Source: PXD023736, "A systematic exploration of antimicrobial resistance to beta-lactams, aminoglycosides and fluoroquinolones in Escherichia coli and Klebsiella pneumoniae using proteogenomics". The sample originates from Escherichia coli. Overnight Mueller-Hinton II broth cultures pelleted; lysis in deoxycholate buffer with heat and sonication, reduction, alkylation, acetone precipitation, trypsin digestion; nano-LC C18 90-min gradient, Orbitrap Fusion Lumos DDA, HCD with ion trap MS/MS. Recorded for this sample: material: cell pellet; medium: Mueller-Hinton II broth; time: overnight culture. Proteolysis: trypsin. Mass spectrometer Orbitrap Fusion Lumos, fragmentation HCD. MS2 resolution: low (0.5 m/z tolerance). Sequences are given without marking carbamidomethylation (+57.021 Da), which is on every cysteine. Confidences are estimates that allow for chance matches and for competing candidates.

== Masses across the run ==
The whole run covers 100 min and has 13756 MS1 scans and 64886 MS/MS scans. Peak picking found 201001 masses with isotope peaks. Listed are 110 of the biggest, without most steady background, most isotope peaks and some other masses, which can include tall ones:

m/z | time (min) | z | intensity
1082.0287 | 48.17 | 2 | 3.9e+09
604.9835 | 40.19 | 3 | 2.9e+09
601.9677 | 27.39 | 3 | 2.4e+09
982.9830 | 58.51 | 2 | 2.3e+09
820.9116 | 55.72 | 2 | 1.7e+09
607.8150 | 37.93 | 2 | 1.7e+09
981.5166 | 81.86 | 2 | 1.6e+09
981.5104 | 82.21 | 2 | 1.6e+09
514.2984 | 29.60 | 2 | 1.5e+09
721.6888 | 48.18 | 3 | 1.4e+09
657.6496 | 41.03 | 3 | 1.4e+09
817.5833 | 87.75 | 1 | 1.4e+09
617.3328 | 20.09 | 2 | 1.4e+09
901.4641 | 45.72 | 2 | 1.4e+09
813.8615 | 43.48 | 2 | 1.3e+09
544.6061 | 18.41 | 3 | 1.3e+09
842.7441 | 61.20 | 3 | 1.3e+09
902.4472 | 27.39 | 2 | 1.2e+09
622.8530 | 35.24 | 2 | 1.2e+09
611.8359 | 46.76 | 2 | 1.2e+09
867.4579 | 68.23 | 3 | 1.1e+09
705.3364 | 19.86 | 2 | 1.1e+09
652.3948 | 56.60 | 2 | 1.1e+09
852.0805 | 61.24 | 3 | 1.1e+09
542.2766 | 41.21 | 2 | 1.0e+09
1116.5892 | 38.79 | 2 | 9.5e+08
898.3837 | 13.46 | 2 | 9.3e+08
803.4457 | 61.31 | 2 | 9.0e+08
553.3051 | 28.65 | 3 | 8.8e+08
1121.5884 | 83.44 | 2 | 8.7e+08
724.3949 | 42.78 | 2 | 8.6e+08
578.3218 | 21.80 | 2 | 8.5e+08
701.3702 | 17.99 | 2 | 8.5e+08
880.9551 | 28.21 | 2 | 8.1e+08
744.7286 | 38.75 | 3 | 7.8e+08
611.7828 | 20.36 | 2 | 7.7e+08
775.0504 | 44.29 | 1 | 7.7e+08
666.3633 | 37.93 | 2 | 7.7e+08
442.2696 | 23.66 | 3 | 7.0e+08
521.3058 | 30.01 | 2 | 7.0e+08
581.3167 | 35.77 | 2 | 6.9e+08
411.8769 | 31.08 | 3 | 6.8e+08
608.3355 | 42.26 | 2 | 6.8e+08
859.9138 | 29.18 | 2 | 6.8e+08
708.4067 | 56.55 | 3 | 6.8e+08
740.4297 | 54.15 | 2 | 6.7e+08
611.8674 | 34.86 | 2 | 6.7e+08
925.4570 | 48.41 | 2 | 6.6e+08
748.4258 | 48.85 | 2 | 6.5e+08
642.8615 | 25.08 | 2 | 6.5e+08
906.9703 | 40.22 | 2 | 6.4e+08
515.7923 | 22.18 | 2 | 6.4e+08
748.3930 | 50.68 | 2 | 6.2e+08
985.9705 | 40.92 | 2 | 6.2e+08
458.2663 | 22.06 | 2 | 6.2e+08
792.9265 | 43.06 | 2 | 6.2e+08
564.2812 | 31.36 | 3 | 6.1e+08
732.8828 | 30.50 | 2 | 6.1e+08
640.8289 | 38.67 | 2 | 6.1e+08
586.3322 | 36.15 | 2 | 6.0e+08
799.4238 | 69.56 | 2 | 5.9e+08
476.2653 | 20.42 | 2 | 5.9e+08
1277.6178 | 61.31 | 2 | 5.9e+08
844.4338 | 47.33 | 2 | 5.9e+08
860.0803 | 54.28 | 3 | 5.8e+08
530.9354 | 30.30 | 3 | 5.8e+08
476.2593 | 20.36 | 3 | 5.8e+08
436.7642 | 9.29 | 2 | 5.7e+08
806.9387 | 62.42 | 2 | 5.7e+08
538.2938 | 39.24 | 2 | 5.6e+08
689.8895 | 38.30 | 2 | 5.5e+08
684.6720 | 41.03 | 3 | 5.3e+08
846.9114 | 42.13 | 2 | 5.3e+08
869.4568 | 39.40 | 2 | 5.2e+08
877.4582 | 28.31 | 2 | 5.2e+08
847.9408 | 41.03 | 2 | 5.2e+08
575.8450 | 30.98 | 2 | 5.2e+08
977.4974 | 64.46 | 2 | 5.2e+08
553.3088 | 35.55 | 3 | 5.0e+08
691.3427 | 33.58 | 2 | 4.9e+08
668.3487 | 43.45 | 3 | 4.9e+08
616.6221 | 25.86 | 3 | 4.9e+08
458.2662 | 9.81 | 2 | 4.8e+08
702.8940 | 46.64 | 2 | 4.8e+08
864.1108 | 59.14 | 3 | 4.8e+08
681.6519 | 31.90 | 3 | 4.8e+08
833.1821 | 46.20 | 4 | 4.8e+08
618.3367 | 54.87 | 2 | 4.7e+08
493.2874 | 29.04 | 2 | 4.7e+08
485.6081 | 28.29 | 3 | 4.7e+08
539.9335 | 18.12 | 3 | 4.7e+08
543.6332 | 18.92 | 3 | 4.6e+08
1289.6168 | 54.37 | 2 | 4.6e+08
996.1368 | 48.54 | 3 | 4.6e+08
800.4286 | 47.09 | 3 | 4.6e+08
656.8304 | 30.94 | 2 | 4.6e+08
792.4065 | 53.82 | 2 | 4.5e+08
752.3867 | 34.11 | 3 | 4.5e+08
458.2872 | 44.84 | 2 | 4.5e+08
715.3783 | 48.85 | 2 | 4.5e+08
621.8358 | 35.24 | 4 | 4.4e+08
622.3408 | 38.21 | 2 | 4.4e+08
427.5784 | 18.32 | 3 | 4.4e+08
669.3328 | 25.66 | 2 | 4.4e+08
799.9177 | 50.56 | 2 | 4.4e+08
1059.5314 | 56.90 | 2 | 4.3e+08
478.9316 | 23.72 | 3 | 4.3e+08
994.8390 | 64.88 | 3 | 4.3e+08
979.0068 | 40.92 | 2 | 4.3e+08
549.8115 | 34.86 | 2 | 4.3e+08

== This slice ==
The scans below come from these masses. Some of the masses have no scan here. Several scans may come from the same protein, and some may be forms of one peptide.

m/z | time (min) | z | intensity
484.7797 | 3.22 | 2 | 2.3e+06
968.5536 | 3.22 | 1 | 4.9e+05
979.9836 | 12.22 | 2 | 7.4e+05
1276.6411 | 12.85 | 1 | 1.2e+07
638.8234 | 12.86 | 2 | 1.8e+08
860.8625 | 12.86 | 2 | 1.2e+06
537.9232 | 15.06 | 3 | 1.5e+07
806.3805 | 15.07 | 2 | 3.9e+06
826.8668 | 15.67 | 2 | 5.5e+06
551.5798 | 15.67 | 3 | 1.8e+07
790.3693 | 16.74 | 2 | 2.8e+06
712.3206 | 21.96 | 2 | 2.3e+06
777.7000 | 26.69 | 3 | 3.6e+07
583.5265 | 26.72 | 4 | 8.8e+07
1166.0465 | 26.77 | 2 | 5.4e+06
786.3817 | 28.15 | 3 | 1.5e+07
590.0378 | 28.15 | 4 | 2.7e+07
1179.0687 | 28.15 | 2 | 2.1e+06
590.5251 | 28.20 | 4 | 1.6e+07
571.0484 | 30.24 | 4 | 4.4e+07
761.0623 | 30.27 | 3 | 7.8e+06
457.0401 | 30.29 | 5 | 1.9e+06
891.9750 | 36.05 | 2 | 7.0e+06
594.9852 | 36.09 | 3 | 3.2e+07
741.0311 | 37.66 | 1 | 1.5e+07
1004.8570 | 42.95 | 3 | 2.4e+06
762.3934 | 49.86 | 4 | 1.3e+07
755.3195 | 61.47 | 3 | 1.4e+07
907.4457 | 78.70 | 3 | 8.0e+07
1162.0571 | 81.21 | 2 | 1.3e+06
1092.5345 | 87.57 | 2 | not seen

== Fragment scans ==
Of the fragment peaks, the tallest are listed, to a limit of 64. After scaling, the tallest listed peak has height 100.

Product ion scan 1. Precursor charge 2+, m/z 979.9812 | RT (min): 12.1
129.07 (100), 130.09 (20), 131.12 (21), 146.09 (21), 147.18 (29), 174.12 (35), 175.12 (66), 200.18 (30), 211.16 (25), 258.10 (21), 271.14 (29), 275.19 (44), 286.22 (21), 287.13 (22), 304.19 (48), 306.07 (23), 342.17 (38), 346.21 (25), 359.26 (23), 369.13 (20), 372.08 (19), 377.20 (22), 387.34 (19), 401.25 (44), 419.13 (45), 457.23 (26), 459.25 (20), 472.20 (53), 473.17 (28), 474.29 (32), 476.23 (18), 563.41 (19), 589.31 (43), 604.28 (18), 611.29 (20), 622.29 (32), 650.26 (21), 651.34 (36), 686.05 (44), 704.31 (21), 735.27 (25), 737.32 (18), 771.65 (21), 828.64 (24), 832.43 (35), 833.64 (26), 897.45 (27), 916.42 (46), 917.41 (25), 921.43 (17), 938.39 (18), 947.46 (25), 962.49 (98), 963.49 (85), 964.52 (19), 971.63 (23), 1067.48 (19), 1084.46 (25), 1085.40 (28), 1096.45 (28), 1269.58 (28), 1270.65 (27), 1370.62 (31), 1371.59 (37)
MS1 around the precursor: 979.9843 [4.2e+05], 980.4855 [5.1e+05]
Call: LW(kyn)DAVTGQHDKDDQAKK, moderate
Source protein: Potassium binding protein Kbp (kbp, P0ADE6), if the peptide is right
Annotated peaks: [(129.07, "y1-H2O"), (472.20, "b4-H2O"), (304.19, "b2"), (419.13, "b3"), (275.19, "y2"), (686.05, "y12²⁺ or b12²⁺"), (401.25, "b3-H2O"), (589.31, "y5 or b5"), (832.43, "y7"), (474.29, "y4"), (1370.62, "y12"), (147.18, "y1"), (1269.58, "y11"), (1270.65, "y11 isotope"), (457.23, "y4-NH3"), (947.46, "y8"), (1084.46, "y9"), (346.21, "y3"), (828.64, "y15²⁺"), (286.22, "b2-H2O"), (704.31, "y6"), (258.10, "y2-NH3"), (1067.48, "y9-NH3")]

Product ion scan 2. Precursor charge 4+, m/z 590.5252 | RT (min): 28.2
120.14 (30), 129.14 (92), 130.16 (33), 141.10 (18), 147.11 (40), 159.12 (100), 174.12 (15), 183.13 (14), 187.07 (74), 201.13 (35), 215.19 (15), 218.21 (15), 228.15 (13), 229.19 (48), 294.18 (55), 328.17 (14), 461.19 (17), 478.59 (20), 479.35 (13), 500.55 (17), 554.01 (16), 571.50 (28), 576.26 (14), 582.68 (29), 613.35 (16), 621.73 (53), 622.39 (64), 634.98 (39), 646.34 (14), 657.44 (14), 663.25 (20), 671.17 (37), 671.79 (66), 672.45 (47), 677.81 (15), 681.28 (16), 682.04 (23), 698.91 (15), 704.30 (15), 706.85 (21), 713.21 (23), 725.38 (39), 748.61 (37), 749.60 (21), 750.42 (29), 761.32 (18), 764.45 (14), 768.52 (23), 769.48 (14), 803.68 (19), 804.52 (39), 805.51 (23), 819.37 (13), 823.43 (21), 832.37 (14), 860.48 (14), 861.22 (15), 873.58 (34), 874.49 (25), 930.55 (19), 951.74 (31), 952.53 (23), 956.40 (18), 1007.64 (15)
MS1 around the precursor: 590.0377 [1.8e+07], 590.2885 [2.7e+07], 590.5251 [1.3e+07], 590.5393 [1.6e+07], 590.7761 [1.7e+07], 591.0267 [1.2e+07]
Call: DAGEKLW(diox)DAVTGQHDKDDQAK, moderate
Source protein: Potassium binding protein Kbp (kbp, P0ADE6), if the peptide is right
Annotated peaks: [(159.12, "a2"), (129.14, "y1-H2O"), (187.07, "b2"), (671.79, "y12²⁺"), (621.73, "y11²⁺"), (147.11, "y1"), (725.38, "y19³⁺"), (873.58, "y15²⁺"), (571.50, "y10²⁺"), (706.85, "y13²⁺"), (956.40, "y8"), (461.19, "y4"), (1007.64, "b18²⁺"), (704.30, "y6"), (218.21, "y2"), (328.17, "y3-H2O"), (764.45, "y14²⁺"), (576.26, "y5"), (832.37, "b7"), (819.37, "y7")]

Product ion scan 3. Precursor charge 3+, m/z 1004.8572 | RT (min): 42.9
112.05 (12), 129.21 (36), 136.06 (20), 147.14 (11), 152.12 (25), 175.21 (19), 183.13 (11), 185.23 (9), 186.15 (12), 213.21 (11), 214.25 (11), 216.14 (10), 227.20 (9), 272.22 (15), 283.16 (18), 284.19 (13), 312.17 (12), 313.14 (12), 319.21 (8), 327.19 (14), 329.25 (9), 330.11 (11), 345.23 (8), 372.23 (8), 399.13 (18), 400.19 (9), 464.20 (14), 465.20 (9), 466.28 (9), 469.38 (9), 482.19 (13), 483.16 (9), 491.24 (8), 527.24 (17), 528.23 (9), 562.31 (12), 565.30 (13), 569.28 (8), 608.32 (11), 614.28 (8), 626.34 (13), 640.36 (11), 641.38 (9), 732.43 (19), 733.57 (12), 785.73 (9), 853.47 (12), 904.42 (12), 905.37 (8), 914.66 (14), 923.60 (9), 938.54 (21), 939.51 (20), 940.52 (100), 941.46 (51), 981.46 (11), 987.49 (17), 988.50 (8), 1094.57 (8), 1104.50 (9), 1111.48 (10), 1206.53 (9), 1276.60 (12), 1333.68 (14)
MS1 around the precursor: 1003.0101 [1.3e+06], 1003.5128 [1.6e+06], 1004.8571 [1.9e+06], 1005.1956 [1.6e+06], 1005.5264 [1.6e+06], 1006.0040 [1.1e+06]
Call: TGIPDADKVNIQIADGKATVTGDGLSQEAK, high
Source protein: Potassium binding protein Kbp (kbp, P0ADE6)
Annotated peaks: [(129.21, "y1-H2O"), (732.43, "y7"), (987.49, "y10-H2O"), (272.22, "b3"), (1333.68, "b27²⁺"), (914.66, "y27³⁺"), (562.31, "y5"), (904.42, "y9"), (1276.60, "y13"), (147.14, "y1"), (329.25, "y3-H2O"), (1104.50, "y11"), (466.28, "b5-H2O"), (988.50, "y10-H2O isotope"), (905.37, "y9 isotope")]

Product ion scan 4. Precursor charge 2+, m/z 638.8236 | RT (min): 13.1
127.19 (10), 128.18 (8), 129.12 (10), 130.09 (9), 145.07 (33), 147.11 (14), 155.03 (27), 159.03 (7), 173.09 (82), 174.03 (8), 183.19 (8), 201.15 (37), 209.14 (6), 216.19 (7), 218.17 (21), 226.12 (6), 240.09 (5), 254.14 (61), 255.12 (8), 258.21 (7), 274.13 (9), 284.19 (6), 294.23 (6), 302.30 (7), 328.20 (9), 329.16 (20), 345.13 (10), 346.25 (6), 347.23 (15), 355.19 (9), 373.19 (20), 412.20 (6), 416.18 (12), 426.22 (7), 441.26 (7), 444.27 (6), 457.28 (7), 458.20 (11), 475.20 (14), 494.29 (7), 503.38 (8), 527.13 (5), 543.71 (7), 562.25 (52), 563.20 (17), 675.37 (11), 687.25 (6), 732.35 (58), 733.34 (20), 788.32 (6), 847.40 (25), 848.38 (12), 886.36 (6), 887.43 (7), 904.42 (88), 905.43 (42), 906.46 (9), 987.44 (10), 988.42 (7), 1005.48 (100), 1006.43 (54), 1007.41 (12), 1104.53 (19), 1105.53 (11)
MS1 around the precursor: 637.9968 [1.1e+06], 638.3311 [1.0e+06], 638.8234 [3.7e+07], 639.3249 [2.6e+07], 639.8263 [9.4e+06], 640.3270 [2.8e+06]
Against scan 3, this peptide measures about 1735.92 Da lighter. Recurring here: scan 3's y1, y5, y7, y9 and y11.
Call: ATVTGDGLSQEAK, very high
Source protein: Potassium binding protein Kbp (kbp, P0ADE6)
Annotated peaks: [(1005.48, "y10"), (904.42, "y9"), (173.09, "b2"), (254.14, "b3-H2O"), (732.35, "y7"), (1006.43, "y10 isotope"), (562.25, "y5"), (905.43, "y9 isotope"), (201.15, "y2-NH3"), (145.07, "a2"), (155.03, "b2-H2O"), (847.40, "y8"), (218.17, "y2"), (373.19, "b4"), (733.34, "y7 isotope"), (329.16, "y3-H2O or y6-H2O²⁺"), (1104.53, "y11"), (563.20, "y5 isotope"), (347.23, "y3"), (475.20, "y4"), (147.11, "y1"), (848.38, "y8 isotope"), (1105.53, "y11 isotope"), (458.20, "y4-NH3"), (675.37, "y6"), (129.12, "y1-H2O"), (345.13, "a4"), (987.44, "y10-H2O"), (355.19, "b4-H2O"), (503.38, "y10²⁺"), (543.71, "y11-H2O²⁺"), (457.28, "y4-H2O"), (887.43, "y9-NH3"), (494.29, "y10-H2O²⁺"), (412.20, "b5-H2O"), (886.36, "y9-H2O"), (527.13, "b6-H2O")]

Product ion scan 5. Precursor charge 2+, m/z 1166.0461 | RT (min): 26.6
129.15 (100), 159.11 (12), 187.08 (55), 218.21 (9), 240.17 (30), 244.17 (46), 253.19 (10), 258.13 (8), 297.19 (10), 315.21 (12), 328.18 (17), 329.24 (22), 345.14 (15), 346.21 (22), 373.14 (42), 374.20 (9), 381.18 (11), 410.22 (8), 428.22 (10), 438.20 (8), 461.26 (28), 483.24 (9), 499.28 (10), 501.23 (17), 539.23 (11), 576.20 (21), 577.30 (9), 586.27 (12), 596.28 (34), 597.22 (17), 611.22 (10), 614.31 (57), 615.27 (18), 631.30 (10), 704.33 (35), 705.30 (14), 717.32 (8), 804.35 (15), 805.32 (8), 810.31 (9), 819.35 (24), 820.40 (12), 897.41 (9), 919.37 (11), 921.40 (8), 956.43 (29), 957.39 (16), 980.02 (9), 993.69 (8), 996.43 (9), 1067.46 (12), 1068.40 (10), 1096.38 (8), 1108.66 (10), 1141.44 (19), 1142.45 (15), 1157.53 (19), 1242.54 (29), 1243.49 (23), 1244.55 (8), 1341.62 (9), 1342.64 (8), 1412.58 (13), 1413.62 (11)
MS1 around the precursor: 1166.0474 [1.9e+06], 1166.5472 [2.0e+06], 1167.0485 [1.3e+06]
Call: DAGEKLW(kyn)DAVTGQHDKDDQAK, high
Source protein: Potassium binding protein Kbp (kbp, P0ADE6)
Annotated peaks: [(129.15, "y1-H2O"), (614.31, "b6"), (187.08, "b2"), (244.17, "b3"), (373.14, "b4"), (704.33, "y6"), (596.28, "b6-H2O"), (1242.54, "y11"), (956.43, "y8"), (461.26, "y4"), (819.35, "y7"), (1243.49, "y11 isotope"), (346.21, "y3"), (329.24, "y3-NH3"), (576.20, "y5"), (1141.44, "y10"), (615.27, "b6 isotope"), (501.23, "b5"), (328.18, "y3-H2O"), (957.39, "y8 isotope"), (1142.45, "y10 isotope"), (345.14, "a4"), (804.35, "b7"), (705.30, "y6 isotope"), (1412.58, "y13"), (586.27, "a6"), (820.40, "y7 isotope"), (1067.46, "y9-NH3"), (159.11, "a2"), (1413.62, "y13 isotope"), (919.37, "b8"), (1108.66, "y20²⁺"), (1068.40, "y9-NH3 isotope"), (374.20, "b4 isotope"), (980.02, "y17²⁺"), (483.24, "b5-H2O"), (1341.62, "y12"), (577.30, "y5 isotope"), (218.21, "y2"), (805.32, "b7 isotope"), (993.69, "b18²⁺"), (1342.64, "y12 isotope")]

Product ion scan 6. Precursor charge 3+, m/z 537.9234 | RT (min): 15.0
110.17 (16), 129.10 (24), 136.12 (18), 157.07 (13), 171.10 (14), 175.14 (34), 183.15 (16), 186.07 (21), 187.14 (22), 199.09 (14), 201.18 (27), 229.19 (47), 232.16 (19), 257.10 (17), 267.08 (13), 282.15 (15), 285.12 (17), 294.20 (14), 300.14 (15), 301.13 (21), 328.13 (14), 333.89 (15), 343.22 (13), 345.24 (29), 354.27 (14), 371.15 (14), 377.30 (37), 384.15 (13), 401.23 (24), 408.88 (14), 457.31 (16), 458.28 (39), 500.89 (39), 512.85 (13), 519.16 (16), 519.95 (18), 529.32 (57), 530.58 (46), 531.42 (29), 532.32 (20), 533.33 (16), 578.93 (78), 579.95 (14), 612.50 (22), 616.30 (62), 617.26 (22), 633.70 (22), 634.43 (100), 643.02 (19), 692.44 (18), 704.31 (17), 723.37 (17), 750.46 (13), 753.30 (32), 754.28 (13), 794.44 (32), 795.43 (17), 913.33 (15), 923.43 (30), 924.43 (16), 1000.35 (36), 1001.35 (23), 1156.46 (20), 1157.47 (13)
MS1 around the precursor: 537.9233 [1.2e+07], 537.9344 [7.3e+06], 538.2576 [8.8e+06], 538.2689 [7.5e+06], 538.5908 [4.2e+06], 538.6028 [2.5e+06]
Call: IDVQGVSCHGSAPER, very high
Source protein: Uncharacterized protein YgeY (ygeY, P65809)
Annotated peaks: [(578.93, "y11²⁺"), (616.30, "y6"), (229.19, "b2"), (500.89, "y9²⁺"), (377.30, "y7²⁺"), (1000.35, "y9"), (175.14, "y1"), (753.30, "y7"), (201.18, "a2 or y3²⁺"), (401.23, "y3"), (1001.35, "y9 isotope"), (612.50, "b6"), (617.26, "y6 isotope"), (1156.46, "y11"), (643.02, "y12²⁺"), (692.44, "y13²⁺"), (110.17, "imm(H)"), (457.31, "y8²⁺"), (913.33, "y8"), (300.14, "a3"), (328.13, "b3"), (384.15, "y3-NH3"), (1157.47, "y11 isotope"), (157.07, "y1-H2O"), (754.28, "y7 isotope")]

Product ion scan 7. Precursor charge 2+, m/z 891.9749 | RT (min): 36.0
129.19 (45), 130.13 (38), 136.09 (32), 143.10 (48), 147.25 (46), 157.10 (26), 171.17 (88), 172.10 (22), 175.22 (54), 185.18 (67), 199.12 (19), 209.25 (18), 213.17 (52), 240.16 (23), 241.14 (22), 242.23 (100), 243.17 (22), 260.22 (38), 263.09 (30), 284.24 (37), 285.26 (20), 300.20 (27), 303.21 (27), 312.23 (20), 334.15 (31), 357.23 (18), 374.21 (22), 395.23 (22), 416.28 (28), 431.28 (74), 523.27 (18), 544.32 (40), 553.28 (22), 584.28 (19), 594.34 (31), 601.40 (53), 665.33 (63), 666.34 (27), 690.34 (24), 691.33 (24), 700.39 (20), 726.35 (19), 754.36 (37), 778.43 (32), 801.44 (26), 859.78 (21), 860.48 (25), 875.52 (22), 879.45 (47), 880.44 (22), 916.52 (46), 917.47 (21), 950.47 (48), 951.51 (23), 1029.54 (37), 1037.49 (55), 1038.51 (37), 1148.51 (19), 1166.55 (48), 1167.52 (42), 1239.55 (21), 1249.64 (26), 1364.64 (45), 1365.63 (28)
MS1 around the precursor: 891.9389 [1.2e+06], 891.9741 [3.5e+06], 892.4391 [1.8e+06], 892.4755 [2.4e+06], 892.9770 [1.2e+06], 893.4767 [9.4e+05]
Call: LVAM(ox)DAHIDTVGIGNIK, very high
Source protein: Uncharacterized protein YgeY (ygeY, P65809)
Annotated peaks: [(242.23, "y2-H2O"), (431.28, "y4 or b4"), (185.18, "a2"), (601.40, "y6"), (213.17, "b2"), (1166.55, "y11"), (916.52, "y9"), (147.25, "y1"), (129.19, "y1-H2O"), (1167.52, "y11 isotope"), (544.32, "y5"), (260.22, "y2"), (284.24, "b3"), (1029.54, "y10"), (754.36, "b7"), (801.44, "y8"), (374.21, "y3"), (917.47, "y9 isotope"), (1239.55, "b12"), (700.39, "y7"), (584.28, "y6-NH3 or y11²⁺"), (726.35, "a7"), (357.23, "y3-NH3")]

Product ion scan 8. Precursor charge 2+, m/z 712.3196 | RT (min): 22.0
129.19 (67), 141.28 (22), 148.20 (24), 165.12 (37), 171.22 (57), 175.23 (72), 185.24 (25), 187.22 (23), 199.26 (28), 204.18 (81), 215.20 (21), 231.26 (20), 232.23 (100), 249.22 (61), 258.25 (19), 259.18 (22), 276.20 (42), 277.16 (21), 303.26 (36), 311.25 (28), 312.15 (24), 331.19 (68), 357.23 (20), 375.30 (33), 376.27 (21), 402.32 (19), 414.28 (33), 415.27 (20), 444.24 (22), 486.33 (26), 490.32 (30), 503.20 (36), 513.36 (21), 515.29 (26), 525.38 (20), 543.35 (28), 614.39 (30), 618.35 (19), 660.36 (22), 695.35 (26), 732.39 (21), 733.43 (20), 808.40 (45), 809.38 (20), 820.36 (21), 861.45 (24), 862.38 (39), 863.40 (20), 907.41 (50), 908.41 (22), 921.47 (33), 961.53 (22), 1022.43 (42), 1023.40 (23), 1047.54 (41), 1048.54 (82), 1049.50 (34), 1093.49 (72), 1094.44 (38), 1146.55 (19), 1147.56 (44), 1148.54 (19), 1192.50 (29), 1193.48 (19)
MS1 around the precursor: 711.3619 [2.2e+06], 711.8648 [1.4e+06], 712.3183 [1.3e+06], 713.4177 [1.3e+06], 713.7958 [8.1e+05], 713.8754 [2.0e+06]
Call: CAVADSCAVSIDR, very high
Source protein: Uncharacterized protein YgeY (ygeY, P65809)
Annotated peaks: [(232.23, "b2"), (204.18, "a2"), (1093.49, "y10"), (175.23, "y1"), (331.19, "b3"), (907.41, "y8"), (1022.43, "y9"), (1094.44, "y10 isotope"), (303.26, "a3"), (490.32, "y4"), (1192.50, "y11"), (1023.40, "y9 isotope"), (660.36, "y6"), (908.41, "y8 isotope"), (820.36, "y7"), (1193.48, "y11 isotope"), (402.32, "b4")]

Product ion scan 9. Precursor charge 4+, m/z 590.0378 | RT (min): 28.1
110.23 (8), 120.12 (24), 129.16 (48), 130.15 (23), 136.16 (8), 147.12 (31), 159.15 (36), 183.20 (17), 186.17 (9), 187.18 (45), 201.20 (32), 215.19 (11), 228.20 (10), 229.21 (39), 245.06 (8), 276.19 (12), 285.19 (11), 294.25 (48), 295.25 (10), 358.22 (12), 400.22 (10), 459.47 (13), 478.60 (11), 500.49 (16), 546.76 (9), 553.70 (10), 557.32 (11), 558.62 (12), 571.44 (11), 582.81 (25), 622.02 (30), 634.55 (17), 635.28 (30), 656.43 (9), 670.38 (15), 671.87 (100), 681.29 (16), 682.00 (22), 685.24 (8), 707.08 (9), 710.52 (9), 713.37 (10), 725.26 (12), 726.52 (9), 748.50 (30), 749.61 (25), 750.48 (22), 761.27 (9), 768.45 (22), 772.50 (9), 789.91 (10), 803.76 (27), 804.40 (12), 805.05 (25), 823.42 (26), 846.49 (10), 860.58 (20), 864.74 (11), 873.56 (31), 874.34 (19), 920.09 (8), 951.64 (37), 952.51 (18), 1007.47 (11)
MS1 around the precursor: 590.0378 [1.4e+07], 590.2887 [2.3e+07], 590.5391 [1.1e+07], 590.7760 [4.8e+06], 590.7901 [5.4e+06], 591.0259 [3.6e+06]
Against scan 6, the neutral mass is about 745.37 Da heavier. The peaks in common include scan 6's b2. Shifted by that mass, divided by the ion's charge: scan 6's y9²⁺ to 873.56 (y16²⁺ here), y11²⁺ to 951.64 (y18²⁺ here).
Call: IDVQGVSCHGSAPERGDNAIFK, very high
Source protein: Uncharacterized protein YgeY (ygeY, P65809)
Annotated peaks: [(129.16, "y1-H2O"), (294.25, "y2"), (229.21, "b2"), (951.64, "y18²⁺"), (201.20, "a2"), (147.12, "y1"), (873.56, "y16²⁺"), (582.81, "y16³⁺"), (120.12, "imm(F)"), (500.49, "y14³⁺"), (681.29, "y13²⁺ or b7-H2O"), (276.19, "y2-H2O"), (710.52, "b14-H2O²⁺ or y20³⁺"), (110.23, "imm(H)")]

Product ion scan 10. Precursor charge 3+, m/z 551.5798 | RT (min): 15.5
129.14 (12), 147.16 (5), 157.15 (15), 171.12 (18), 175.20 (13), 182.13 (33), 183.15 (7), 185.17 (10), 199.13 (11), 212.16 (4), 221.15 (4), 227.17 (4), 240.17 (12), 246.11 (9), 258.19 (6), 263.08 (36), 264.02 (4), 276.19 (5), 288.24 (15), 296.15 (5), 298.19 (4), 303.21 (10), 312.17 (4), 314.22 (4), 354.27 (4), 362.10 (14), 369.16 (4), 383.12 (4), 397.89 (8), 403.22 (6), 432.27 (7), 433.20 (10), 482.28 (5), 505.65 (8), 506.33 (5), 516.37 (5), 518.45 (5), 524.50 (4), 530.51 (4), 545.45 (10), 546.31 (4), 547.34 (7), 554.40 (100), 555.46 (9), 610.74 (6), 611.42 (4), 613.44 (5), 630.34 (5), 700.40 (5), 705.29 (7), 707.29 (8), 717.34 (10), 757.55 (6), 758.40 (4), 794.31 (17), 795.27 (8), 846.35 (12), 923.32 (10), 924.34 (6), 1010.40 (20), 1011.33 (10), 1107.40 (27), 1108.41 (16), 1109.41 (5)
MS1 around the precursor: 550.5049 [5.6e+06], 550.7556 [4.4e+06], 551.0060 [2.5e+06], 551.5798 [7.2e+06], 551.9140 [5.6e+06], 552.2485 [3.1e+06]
Call: DM(ox)VAIPSESCDEKR, very high
Source protein: Uncharacterized protein YgeY (ygeY, P65809)
Annotated peaks: [(554.40, "y9²⁺"), (263.08, "b2"), (1107.40, "y9"), (1010.40, "y8"), (794.31, "y6"), (1108.41, "y9 isotope"), (157.15, "y1-H2O"), (362.10, "b3"), (175.20, "y1"), (1011.33, "y8 isotope"), (923.32, "y7"), (303.21, "y2"), (433.20, "b4"), (795.27, "y6 isotope"), (707.29, "y5"), (505.65, "y8²⁺"), (432.27, "y3"), (547.34, "y4"), (610.74, "y10²⁺"), (924.34, "y7 isotope"), (354.27, "y5²⁺")]

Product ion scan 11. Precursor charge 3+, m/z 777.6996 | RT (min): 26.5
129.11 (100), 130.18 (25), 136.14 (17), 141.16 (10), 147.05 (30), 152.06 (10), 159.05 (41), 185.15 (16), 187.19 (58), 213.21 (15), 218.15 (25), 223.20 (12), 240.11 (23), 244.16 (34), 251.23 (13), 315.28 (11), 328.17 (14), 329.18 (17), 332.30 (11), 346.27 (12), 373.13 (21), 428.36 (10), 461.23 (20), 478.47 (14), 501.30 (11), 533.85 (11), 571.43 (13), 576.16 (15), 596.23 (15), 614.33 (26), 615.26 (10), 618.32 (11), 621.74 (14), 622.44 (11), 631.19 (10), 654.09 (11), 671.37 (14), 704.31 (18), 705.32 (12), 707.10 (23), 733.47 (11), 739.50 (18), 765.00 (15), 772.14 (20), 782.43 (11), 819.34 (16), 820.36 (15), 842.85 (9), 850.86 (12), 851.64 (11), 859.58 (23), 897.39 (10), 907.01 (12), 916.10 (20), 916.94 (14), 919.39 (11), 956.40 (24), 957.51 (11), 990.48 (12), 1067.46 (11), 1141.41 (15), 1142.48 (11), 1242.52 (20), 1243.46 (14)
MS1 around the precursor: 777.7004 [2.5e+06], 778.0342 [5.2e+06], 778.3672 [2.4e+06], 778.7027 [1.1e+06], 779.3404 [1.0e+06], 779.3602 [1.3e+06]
Same neutral mass as scan 5, at another charge and at about the same time. The peaks in common include that scan's y3, y4, y5, y6, y7, y8, y10 and y11.
Call: DAGEKLW(kyn)DAVTGQHDKDDQAK, high
Source protein: Potassium binding protein Kbp (kbp, P0ADE6)
Annotated peaks: [(129.11, "y1-H2O"), (187.19, "b2 or b4²⁺"), (159.05, "a2"), (244.16, "b3"), (147.05, "y1"), (614.33, "b6"), (218.15, "y2"), (956.40, "y8"), (859.58, "y15²⁺"), (707.10, "y13²⁺"), (373.13, "b4"), (461.23, "y4"), (1242.52, "y11"), (916.10, "y16²⁺"), (704.31, "y6"), (329.18, "y3-NH3"), (819.34, "y7"), (576.16, "y5"), (596.23, "b11²⁺ or b6-H2O"), (1141.41, "y10"), (328.17, "y3-H2O"), (671.37, "y12²⁺"), (1243.46, "y11 isotope"), (621.74, "y11²⁺"), (251.23, "b5²⁺"), (571.43, "y10²⁺"), (346.27, "y3"), (907.01, "y16-H2O²⁺"), (990.48, "b9"), (501.30, "b5"), (1142.48, "y10 isotope"), (919.39, "b8"), (957.51, "y8 isotope"), (1067.46, "y9-NH3"), (615.26, "b6 isotope")]

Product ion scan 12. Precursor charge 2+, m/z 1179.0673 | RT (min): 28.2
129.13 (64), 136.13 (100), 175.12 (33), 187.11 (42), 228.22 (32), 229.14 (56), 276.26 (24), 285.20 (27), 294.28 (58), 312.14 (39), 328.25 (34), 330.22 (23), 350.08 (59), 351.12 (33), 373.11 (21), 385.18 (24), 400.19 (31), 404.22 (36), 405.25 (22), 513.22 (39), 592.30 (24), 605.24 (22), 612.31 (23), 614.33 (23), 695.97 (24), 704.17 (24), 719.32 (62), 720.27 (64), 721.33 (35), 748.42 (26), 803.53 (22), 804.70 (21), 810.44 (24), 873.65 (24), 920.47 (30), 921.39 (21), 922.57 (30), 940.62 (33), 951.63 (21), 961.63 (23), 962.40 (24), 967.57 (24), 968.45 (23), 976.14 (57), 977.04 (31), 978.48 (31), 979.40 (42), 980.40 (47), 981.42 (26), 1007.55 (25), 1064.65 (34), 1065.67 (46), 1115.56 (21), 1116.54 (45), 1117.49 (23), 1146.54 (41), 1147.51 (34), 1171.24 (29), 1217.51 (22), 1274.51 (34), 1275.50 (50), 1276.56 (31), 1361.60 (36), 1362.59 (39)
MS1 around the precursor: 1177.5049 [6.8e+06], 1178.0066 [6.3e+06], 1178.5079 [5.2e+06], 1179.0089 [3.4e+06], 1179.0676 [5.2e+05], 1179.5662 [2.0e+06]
Same neutral mass as scan 9, in a different charge state and at about the same time. Shared peaks include scan 9's b2, y2, y16²⁺ and y18²⁺.
Call: IDVQGVSCHGSAPERGDNAIFK, very high
Source protein: Uncharacterized protein YgeY (ygeY, P65809)
Annotated peaks: [(129.13, "y1-H2O"), (719.32, "b14²⁺"), (294.28, "y2"), (976.14, "b19²⁺"), (229.14, "b2"), (979.40, "b9-NH3"), (1146.54, "y10"), (513.22, "b5"), (1361.60, "y13"), (1147.51, "y10 isotope"), (328.25, "b3"), (940.62, "b18²⁺"), (978.48, "b9-H2O"), (920.47, "y8"), (592.30, "y5"), (873.65, "y16²⁺"), (276.26, "y2-H2O"), (612.31, "b6"), (1217.51, "y11"), (951.63, "y18²⁺"), (921.39, "y8 isotope")]

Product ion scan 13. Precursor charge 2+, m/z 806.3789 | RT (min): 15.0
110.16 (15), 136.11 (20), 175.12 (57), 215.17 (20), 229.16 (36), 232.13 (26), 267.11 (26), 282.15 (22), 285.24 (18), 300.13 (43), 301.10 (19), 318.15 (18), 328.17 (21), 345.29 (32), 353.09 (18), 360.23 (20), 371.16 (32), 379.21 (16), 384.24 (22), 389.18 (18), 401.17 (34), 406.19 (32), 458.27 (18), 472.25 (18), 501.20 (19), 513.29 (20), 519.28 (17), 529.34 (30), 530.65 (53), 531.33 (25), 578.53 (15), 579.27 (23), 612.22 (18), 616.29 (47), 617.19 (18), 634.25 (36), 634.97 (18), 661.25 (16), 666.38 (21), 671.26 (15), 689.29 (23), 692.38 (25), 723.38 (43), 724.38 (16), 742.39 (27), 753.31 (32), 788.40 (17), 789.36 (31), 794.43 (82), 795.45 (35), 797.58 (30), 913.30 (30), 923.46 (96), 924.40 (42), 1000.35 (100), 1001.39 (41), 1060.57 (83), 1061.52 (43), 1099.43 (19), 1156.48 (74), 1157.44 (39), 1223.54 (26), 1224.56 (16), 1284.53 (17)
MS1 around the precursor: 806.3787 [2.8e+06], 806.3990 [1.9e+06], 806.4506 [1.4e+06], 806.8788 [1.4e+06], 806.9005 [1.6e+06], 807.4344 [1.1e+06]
Same neutral mass as scan 6, in a different charge state and at about the same time. The peaks in common include that scan's y3, y6, y7, y8, y9, y9²⁺, y11 and y13²⁺.
Call: IDVQGVSCHGSAPER, very high
Source protein: Uncharacterized protein YgeY (ygeY, P65809)
Annotated peaks: [(1000.35, "y9"), (1156.48, "y11"), (175.12, "y1"), (616.29, "y6"), (300.13, "a3"), (1001.39, "y9 isotope"), (1157.44, "y11 isotope"), (229.16, "b2"), (401.17, "y3"), (753.31, "y7"), (913.30, "y8"), (797.58, "p-H2O²⁺"), (692.38, "y13²⁺"), (384.24, "y3-NH3"), (328.17, "b3"), (513.29, "b5"), (501.20, "y9²⁺"), (1099.43, "y10"), (472.25, "y4"), (612.22, "b6"), (617.19, "y6 isotope"), (1284.53, "y12"), (110.16, "imm(H)")]

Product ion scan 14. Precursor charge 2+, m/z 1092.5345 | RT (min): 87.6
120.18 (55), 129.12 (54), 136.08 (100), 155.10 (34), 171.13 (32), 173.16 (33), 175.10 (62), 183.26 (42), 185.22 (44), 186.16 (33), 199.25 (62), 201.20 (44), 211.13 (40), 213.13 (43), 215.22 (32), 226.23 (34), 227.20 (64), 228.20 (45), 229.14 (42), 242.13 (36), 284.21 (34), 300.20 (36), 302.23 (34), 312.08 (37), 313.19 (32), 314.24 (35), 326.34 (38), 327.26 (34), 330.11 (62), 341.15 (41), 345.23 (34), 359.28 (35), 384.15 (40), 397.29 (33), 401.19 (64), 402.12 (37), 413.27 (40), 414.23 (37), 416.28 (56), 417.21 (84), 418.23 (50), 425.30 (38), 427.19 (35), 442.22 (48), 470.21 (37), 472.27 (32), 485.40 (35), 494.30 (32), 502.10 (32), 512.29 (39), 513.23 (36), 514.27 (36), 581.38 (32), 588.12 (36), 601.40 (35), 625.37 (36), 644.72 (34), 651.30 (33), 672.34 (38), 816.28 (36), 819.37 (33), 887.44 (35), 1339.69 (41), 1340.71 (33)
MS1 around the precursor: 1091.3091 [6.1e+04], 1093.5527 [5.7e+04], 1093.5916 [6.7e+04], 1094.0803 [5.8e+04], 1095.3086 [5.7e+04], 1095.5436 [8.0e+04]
Call: no reliable match

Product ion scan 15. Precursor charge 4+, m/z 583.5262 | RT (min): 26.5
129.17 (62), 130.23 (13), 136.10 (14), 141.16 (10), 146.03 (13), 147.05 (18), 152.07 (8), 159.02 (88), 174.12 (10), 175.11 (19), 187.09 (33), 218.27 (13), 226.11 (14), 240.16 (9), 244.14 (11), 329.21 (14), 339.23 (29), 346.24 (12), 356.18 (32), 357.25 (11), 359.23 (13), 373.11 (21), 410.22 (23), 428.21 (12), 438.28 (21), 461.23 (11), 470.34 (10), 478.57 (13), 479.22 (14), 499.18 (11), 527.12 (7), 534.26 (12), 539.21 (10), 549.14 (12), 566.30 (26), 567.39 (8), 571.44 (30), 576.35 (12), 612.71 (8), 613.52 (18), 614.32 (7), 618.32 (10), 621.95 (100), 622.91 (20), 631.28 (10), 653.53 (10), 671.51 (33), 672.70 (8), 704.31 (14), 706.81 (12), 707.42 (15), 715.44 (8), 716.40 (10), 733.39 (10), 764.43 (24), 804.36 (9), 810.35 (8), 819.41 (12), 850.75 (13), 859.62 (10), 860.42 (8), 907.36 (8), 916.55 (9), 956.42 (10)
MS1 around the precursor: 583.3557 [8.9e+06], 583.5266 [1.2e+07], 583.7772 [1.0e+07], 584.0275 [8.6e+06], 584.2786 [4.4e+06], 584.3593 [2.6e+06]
Same neutral mass as scan 11, at another charge and at about the same time. The peaks in common include that scan's y6, y7, y8, y10²⁺, y11²⁺, y12²⁺, y13²⁺ and y15²⁺.
Call: DAGEKLW(kyn)DAVTGQHDKDDQAK, high
Source protein: Potassium binding protein Kbp (kbp, P0ADE6)
Annotated peaks: [(621.95, "y11²⁺"), (159.02, "a2"), (129.17, "y1-H2O"), (187.09, "b2"), (671.51, "y12²⁺"), (571.44, "y10²⁺"), (764.43, "y14²⁺"), (373.11, "b4"), (147.05, "y1"), (226.11, "b3-H2O"), (704.31, "y6"), (218.27, "y2"), (706.81, "y13²⁺"), (576.35, "y5"), (819.41, "y7"), (346.24, "y3"), (244.14, "b3"), (461.23, "y4"), (859.62, "y15²⁺"), (956.42, "y8"), (804.36, "b7"), (612.71, "y11-H2O²⁺")]

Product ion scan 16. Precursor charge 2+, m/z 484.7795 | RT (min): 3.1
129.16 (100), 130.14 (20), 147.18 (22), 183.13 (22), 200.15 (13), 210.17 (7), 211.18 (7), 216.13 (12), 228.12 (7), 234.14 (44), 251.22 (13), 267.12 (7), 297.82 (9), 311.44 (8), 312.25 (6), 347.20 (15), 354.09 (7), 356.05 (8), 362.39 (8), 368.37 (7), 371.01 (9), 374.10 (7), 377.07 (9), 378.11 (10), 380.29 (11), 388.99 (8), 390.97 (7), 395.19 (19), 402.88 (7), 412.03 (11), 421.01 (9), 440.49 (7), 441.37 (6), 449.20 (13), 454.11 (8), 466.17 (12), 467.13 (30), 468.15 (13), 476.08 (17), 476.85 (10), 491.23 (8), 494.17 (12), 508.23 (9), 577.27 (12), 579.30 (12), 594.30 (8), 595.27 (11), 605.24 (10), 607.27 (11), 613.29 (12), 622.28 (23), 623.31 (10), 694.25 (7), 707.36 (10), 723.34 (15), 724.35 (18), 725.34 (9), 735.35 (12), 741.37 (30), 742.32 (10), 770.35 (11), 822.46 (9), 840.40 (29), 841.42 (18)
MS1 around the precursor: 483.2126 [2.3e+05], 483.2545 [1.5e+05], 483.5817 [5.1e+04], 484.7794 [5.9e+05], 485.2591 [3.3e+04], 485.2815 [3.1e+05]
Call: KVQEHLSK, very high
Source protein: a variant or close relative of Potassium binding protein Kbp (kbp, P0ADE6)
Annotated peaks: [(129.16, "y1-H2O"), (234.14, "y2"), (467.13, "b4-H2O or y4-NH3"), (741.37, "y6"), (840.40, "y7"), (622.28, "b5"), (147.18, "y1"), (724.35, "y6-NH3"), (841.42, "y7 isotope"), (347.20, "y3"), (723.34, "y6-H2O"), (200.15, "a2"), (735.35, "b6"), (613.29, "y5"), (216.13, "y2-H2O"), (595.27, "y5-H2O"), (623.31, "b5 isotope"), (742.32, "y6 isotope"), (707.36, "a6"), (605.24, "b5-NH3"), (725.34, "y6-NH3 isotope"), (822.46, "b7"), (594.30, "a5"), (228.12, "b2"), (210.17, "b2-H2O")]

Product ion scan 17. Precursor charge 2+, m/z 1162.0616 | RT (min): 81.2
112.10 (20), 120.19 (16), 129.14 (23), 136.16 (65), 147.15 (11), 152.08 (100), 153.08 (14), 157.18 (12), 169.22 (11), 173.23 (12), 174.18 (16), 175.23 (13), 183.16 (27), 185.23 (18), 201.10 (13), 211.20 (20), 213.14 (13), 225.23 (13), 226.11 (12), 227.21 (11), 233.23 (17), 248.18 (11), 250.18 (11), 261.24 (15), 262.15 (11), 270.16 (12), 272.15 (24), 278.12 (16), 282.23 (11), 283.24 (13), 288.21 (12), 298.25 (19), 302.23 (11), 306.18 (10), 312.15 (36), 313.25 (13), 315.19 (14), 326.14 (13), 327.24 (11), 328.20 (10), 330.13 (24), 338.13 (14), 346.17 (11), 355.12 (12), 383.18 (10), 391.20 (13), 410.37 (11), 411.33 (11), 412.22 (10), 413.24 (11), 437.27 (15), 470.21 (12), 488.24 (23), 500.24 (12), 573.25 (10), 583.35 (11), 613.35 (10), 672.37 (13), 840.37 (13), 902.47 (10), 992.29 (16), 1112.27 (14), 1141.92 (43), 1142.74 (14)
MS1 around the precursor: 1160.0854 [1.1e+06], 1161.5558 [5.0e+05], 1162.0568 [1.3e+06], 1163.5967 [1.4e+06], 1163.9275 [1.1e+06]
Call: no peptide assigned

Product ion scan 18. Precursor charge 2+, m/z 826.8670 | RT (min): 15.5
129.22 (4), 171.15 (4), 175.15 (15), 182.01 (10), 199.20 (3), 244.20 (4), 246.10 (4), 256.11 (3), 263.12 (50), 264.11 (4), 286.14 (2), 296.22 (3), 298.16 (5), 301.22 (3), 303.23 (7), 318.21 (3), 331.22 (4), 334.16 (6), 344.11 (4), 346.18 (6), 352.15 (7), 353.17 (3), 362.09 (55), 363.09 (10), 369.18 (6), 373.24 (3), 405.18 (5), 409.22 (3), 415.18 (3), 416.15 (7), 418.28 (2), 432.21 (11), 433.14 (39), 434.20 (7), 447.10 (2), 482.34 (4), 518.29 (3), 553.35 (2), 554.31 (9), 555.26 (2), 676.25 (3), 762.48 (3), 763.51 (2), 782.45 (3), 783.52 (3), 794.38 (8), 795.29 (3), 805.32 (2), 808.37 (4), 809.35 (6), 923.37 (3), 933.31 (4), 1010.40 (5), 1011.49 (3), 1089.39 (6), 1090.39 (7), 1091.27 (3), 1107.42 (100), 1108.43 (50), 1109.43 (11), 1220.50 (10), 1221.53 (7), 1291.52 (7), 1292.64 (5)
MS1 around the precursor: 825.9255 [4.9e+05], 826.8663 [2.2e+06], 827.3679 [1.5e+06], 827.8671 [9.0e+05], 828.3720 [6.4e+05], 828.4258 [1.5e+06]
Same neutral mass as scan 10, in a different charge state and at about the same time. Shared peaks include that scan's y1, y2, y3, y6, y7, y8, y9 and y9²⁺.
Call: DM(ox)VAIPSESCDEKR, very high
Source protein: Uncharacterized protein YgeY (ygeY, P65809)
Annotated peaks: [(1107.42, "y9"), (362.09, "b3"), (1108.43, "y9 isotope"), (263.12, "b2"), (433.14, "b4"), (175.15, "y1"), (432.21, "y3"), (1220.50, "y10"), (363.09, "b3 isotope"), (554.31, "y9²⁺"), (794.38, "y6"), (303.23, "y2"), (1291.52, "y11"), (434.20, "b4 isotope"), (1090.39, "y9-NH3"), (334.16, "a3"), (1010.40, "y8"), (405.18, "a4"), (1292.64, "y11 isotope"), (344.11, "b3-H2O"), (795.29, "y6 isotope"), (1091.27, "y9-NH3 isotope"), (518.29, "a5"), (923.37, "y7"), (1011.49, "y8 isotope"), (286.14, "y2-NH3")]

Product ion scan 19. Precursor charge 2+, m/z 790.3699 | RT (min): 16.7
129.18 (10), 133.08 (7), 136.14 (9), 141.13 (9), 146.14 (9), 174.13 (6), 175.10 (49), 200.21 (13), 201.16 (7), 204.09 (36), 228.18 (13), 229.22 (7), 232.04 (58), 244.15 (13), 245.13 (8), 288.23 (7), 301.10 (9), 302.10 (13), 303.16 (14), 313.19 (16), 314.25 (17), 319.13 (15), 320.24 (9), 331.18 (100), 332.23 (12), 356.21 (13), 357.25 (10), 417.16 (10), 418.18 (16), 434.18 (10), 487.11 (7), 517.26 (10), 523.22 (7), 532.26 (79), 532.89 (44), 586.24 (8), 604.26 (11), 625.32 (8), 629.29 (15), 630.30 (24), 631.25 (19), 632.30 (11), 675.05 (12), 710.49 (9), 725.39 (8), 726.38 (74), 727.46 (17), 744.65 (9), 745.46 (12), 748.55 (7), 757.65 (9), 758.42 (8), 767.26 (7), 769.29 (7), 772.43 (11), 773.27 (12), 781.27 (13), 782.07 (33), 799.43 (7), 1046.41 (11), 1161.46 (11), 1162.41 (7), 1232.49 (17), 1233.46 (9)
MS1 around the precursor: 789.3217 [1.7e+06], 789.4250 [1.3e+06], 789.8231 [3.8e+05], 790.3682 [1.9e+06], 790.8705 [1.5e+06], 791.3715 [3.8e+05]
Call: CAVADSCAVSIDRR, very high
Source protein: Uncharacterized protein YgeY (ygeY, P65809)
Annotated peaks: [(331.18, "y2 or b3"), (532.26, "y9²⁺"), (232.04, "b2"), (175.10, "y1"), (204.09, "a2"), (1232.49, "y11-NH3 or b12-NH3"), (313.19, "b3-H2O or y2-H2O"), (629.29, "y5-NH3"), (303.16, "a3"), (781.27, "p-H2O²⁺"), (675.05, "y12²⁺"), (745.46, "y6"), (1161.46, "y10-NH3"), (1046.41, "y9-NH3"), (604.26, "b6"), (517.26, "b5"), (710.49, "y13²⁺"), (625.32, "y11²⁺"), (586.24, "b6-H2O"), (799.43, "y7-NH3"), (523.22, "y9-H2O²⁺"), (1162.41, "y10-NH3 isotope"), (133.08, "a1")]

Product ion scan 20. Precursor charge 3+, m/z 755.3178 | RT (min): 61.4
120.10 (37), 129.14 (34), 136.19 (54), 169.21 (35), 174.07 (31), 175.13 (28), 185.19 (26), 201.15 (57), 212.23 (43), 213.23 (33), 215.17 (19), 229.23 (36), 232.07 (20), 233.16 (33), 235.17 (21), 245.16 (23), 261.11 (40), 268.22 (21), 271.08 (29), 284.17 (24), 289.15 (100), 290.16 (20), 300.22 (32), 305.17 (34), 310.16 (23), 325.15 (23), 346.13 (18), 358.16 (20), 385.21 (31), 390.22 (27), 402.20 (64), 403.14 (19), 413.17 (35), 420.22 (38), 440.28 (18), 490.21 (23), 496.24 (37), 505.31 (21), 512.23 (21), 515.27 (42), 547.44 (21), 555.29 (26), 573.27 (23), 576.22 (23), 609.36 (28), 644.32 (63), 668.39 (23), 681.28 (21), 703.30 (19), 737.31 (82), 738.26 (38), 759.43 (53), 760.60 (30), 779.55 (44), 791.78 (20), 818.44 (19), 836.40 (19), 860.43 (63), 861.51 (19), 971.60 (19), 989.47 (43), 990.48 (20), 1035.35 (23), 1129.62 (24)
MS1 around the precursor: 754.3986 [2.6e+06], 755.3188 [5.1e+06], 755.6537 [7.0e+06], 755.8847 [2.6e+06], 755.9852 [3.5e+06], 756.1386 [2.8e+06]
Call: NW(kyn)DFDPYEGM(ox)ETDELIGGR, high
Source protein: Uncharacterized protein YgeY (ygeY, P65809)
Annotated peaks: [(289.15, "y3"), (402.20, "y4"), (644.32, "y6"), (860.43, "y8"), (136.19, "imm(Y)"), (759.43, "y7"), (989.47, "y9"), (515.27, "y5"), (420.22, "b3"), (120.10, "imm(F)"), (305.17, "b2"), (760.60, "y7 isotope"), (271.08, "y3-H2O"), (175.13, "y1"), (990.48, "y9 isotope"), (232.07, "y2"), (791.78, "y14²⁺"), (861.51, "y8 isotope"), (215.17, "y2-NH3")]

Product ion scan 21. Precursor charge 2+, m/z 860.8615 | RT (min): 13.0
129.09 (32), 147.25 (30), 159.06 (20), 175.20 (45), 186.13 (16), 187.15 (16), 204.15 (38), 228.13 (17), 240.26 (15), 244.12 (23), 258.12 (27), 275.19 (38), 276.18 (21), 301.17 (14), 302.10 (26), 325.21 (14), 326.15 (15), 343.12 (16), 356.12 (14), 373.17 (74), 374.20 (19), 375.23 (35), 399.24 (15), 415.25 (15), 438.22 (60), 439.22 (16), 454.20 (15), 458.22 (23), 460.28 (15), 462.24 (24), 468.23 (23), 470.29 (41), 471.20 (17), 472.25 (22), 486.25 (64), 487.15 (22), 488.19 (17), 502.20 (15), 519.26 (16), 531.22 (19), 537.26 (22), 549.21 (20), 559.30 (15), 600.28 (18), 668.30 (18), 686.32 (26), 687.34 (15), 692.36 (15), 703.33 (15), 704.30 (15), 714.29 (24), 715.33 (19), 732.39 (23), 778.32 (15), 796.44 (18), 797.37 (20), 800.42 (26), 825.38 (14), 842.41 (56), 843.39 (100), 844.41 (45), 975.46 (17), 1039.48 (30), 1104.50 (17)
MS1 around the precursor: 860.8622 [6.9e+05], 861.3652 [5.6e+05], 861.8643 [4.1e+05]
Call: GTSDQEGGM(ox)ASM(ox)VYAGK, very high
Source protein: Uncharacterized protein YgeY (ygeY, P65809)
Annotated peaks: [(438.22, "y4"), (842.41, "y8"), (275.19, "y3"), (204.15, "y2"), (129.09, "y1-H2O"), (147.25, "y1"), (258.12, "y3-NH3"), (714.29, "b8-H2O"), (732.39, "b8"), (537.26, "y5"), (472.25, "b5-NH3"), (159.06, "b2"), (600.28, "b6-H2O"), (228.13, "b3-H2O"), (343.12, "b4-H2O"), (187.15, "y2-NH3"), (439.22, "y4 isotope"), (519.26, "y5-H2O"), (186.13, "y2-H2O"), (704.30, "a8"), (825.38, "y8-NH3")]

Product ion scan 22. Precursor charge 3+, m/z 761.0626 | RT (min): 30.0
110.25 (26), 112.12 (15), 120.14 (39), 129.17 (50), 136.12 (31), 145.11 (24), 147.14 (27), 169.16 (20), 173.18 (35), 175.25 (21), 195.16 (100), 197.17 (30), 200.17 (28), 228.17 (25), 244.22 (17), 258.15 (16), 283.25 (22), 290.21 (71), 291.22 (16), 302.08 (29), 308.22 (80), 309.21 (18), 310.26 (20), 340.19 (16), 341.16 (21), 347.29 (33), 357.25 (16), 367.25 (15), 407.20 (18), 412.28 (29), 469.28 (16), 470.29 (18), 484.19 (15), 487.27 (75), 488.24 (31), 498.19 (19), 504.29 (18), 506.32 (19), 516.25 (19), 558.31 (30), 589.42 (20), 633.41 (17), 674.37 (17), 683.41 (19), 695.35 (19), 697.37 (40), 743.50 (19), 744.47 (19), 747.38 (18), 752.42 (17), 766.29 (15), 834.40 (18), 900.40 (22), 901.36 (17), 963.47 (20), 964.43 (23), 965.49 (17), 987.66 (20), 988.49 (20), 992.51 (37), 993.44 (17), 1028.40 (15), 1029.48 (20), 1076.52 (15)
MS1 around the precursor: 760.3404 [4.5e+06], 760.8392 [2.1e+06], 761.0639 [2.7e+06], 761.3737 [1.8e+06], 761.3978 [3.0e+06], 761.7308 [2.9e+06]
Call: HGIPVIGFGPGKEPEAHAPNEK, very high
Source protein: Uncharacterized protein YgeY (ygeY, P65809)
Annotated peaks: [(195.16, "b2"), (308.22, "b3"), (487.27, "y4"), (290.21, "b3-H2O"), (129.17, "y1-H2O"), (120.14, "imm(F)"), (992.51, "y9"), (488.24, "y4 isotope"), (558.31, "y5"), (147.14, "y1"), (987.66, "y19²⁺"), (589.42, "a6"), (695.35, "y6"), (504.29, "b5"), (470.29, "y4-NH3"), (674.37, "b7"), (993.44, "y9 isotope"), (258.15, "y2-H2O"), (469.28, "y4-H2O"), (766.29, "y7")]

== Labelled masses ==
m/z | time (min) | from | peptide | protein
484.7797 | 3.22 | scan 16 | KVQEHLSK | a variant or close relative of kbp
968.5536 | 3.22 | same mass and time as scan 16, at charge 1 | KVQEHLSK | a variant or close relative of kbp
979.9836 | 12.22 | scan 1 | LW(kyn)DAVTGQHDKDDQAKK (uncertain) | kbp, if the peptide is right
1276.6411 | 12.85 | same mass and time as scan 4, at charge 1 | ATVTGDGLSQEAK | kbp
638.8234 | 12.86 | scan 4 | ATVTGDGLSQEAK | kbp
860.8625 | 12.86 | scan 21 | GTSDQEGGM(ox)ASM(ox)VYAGK | ygeY
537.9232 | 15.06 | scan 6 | IDVQGVSCHGSAPER | ygeY
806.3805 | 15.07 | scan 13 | IDVQGVSCHGSAPER | ygeY
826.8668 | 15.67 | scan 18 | DM(ox)VAIPSESCDEKR | ygeY
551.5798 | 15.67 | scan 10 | DM(ox)VAIPSESCDEKR | ygeY
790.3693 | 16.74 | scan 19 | CAVADSCAVSIDRR | ygeY
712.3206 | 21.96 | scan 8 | CAVADSCAVSIDR | ygeY
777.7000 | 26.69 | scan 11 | DAGEKLW(kyn)DAVTGQHDKDDQAK | kbp
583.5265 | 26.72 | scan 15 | DAGEKLW(kyn)DAVTGQHDKDDQAK | kbp
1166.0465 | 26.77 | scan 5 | DAGEKLW(kyn)DAVTGQHDKDDQAK | kbp
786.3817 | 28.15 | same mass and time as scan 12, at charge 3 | IDVQGVSCHGSAPERGDNAIFK | ygeY
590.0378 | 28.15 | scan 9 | IDVQGVSCHGSAPERGDNAIFK | ygeY
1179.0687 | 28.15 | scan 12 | IDVQGVSCHGSAPERGDNAIFK | ygeY
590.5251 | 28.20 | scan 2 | DAGEKLW(diox)DAVTGQHDKDDQAK (uncertain) | kbp, if the peptide is right
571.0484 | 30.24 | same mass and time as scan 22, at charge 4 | HGIPVIGFGPGKEPEAHAPNEK | ygeY
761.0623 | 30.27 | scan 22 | HGIPVIGFGPGKEPEAHAPNEK | ygeY
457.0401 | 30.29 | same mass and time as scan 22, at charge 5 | HGIPVIGFGPGKEPEAHAPNEK | ygeY
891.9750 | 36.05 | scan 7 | LVAM(ox)DAHIDTVGIGNIK | ygeY
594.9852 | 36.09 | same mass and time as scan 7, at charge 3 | LVAM(ox)DAHIDTVGIGNIK | ygeY
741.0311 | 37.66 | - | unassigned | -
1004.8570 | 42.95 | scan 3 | TGIPDADKVNIQIADGKATVTGDGLSQEAK | kbp
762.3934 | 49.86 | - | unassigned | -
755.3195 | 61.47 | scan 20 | NW(kyn)DFDPYEGM(ox)ETDELIGGR | ygeY
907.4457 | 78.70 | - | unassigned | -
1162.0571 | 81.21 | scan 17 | unassigned | -
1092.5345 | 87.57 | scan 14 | unassigned | -

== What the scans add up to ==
- Scans 3, 4, 5, 11, 15 and 16: 4 peptides of Potassium binding protein Kbp (kbp, P0ADE6) or of its close relatives. Scans 1 and 2 may belong here too.
- Scans 6, 7, 8, 9, 10, 12, 13, 18, 19, 20, 21 and 22: 9 peptides of Uncharacterized protein YgeY (ygeY, P65809). These scans cover residues 27-40, 75-127, 192-213, 252-265 and 358-379 of its 403 residues.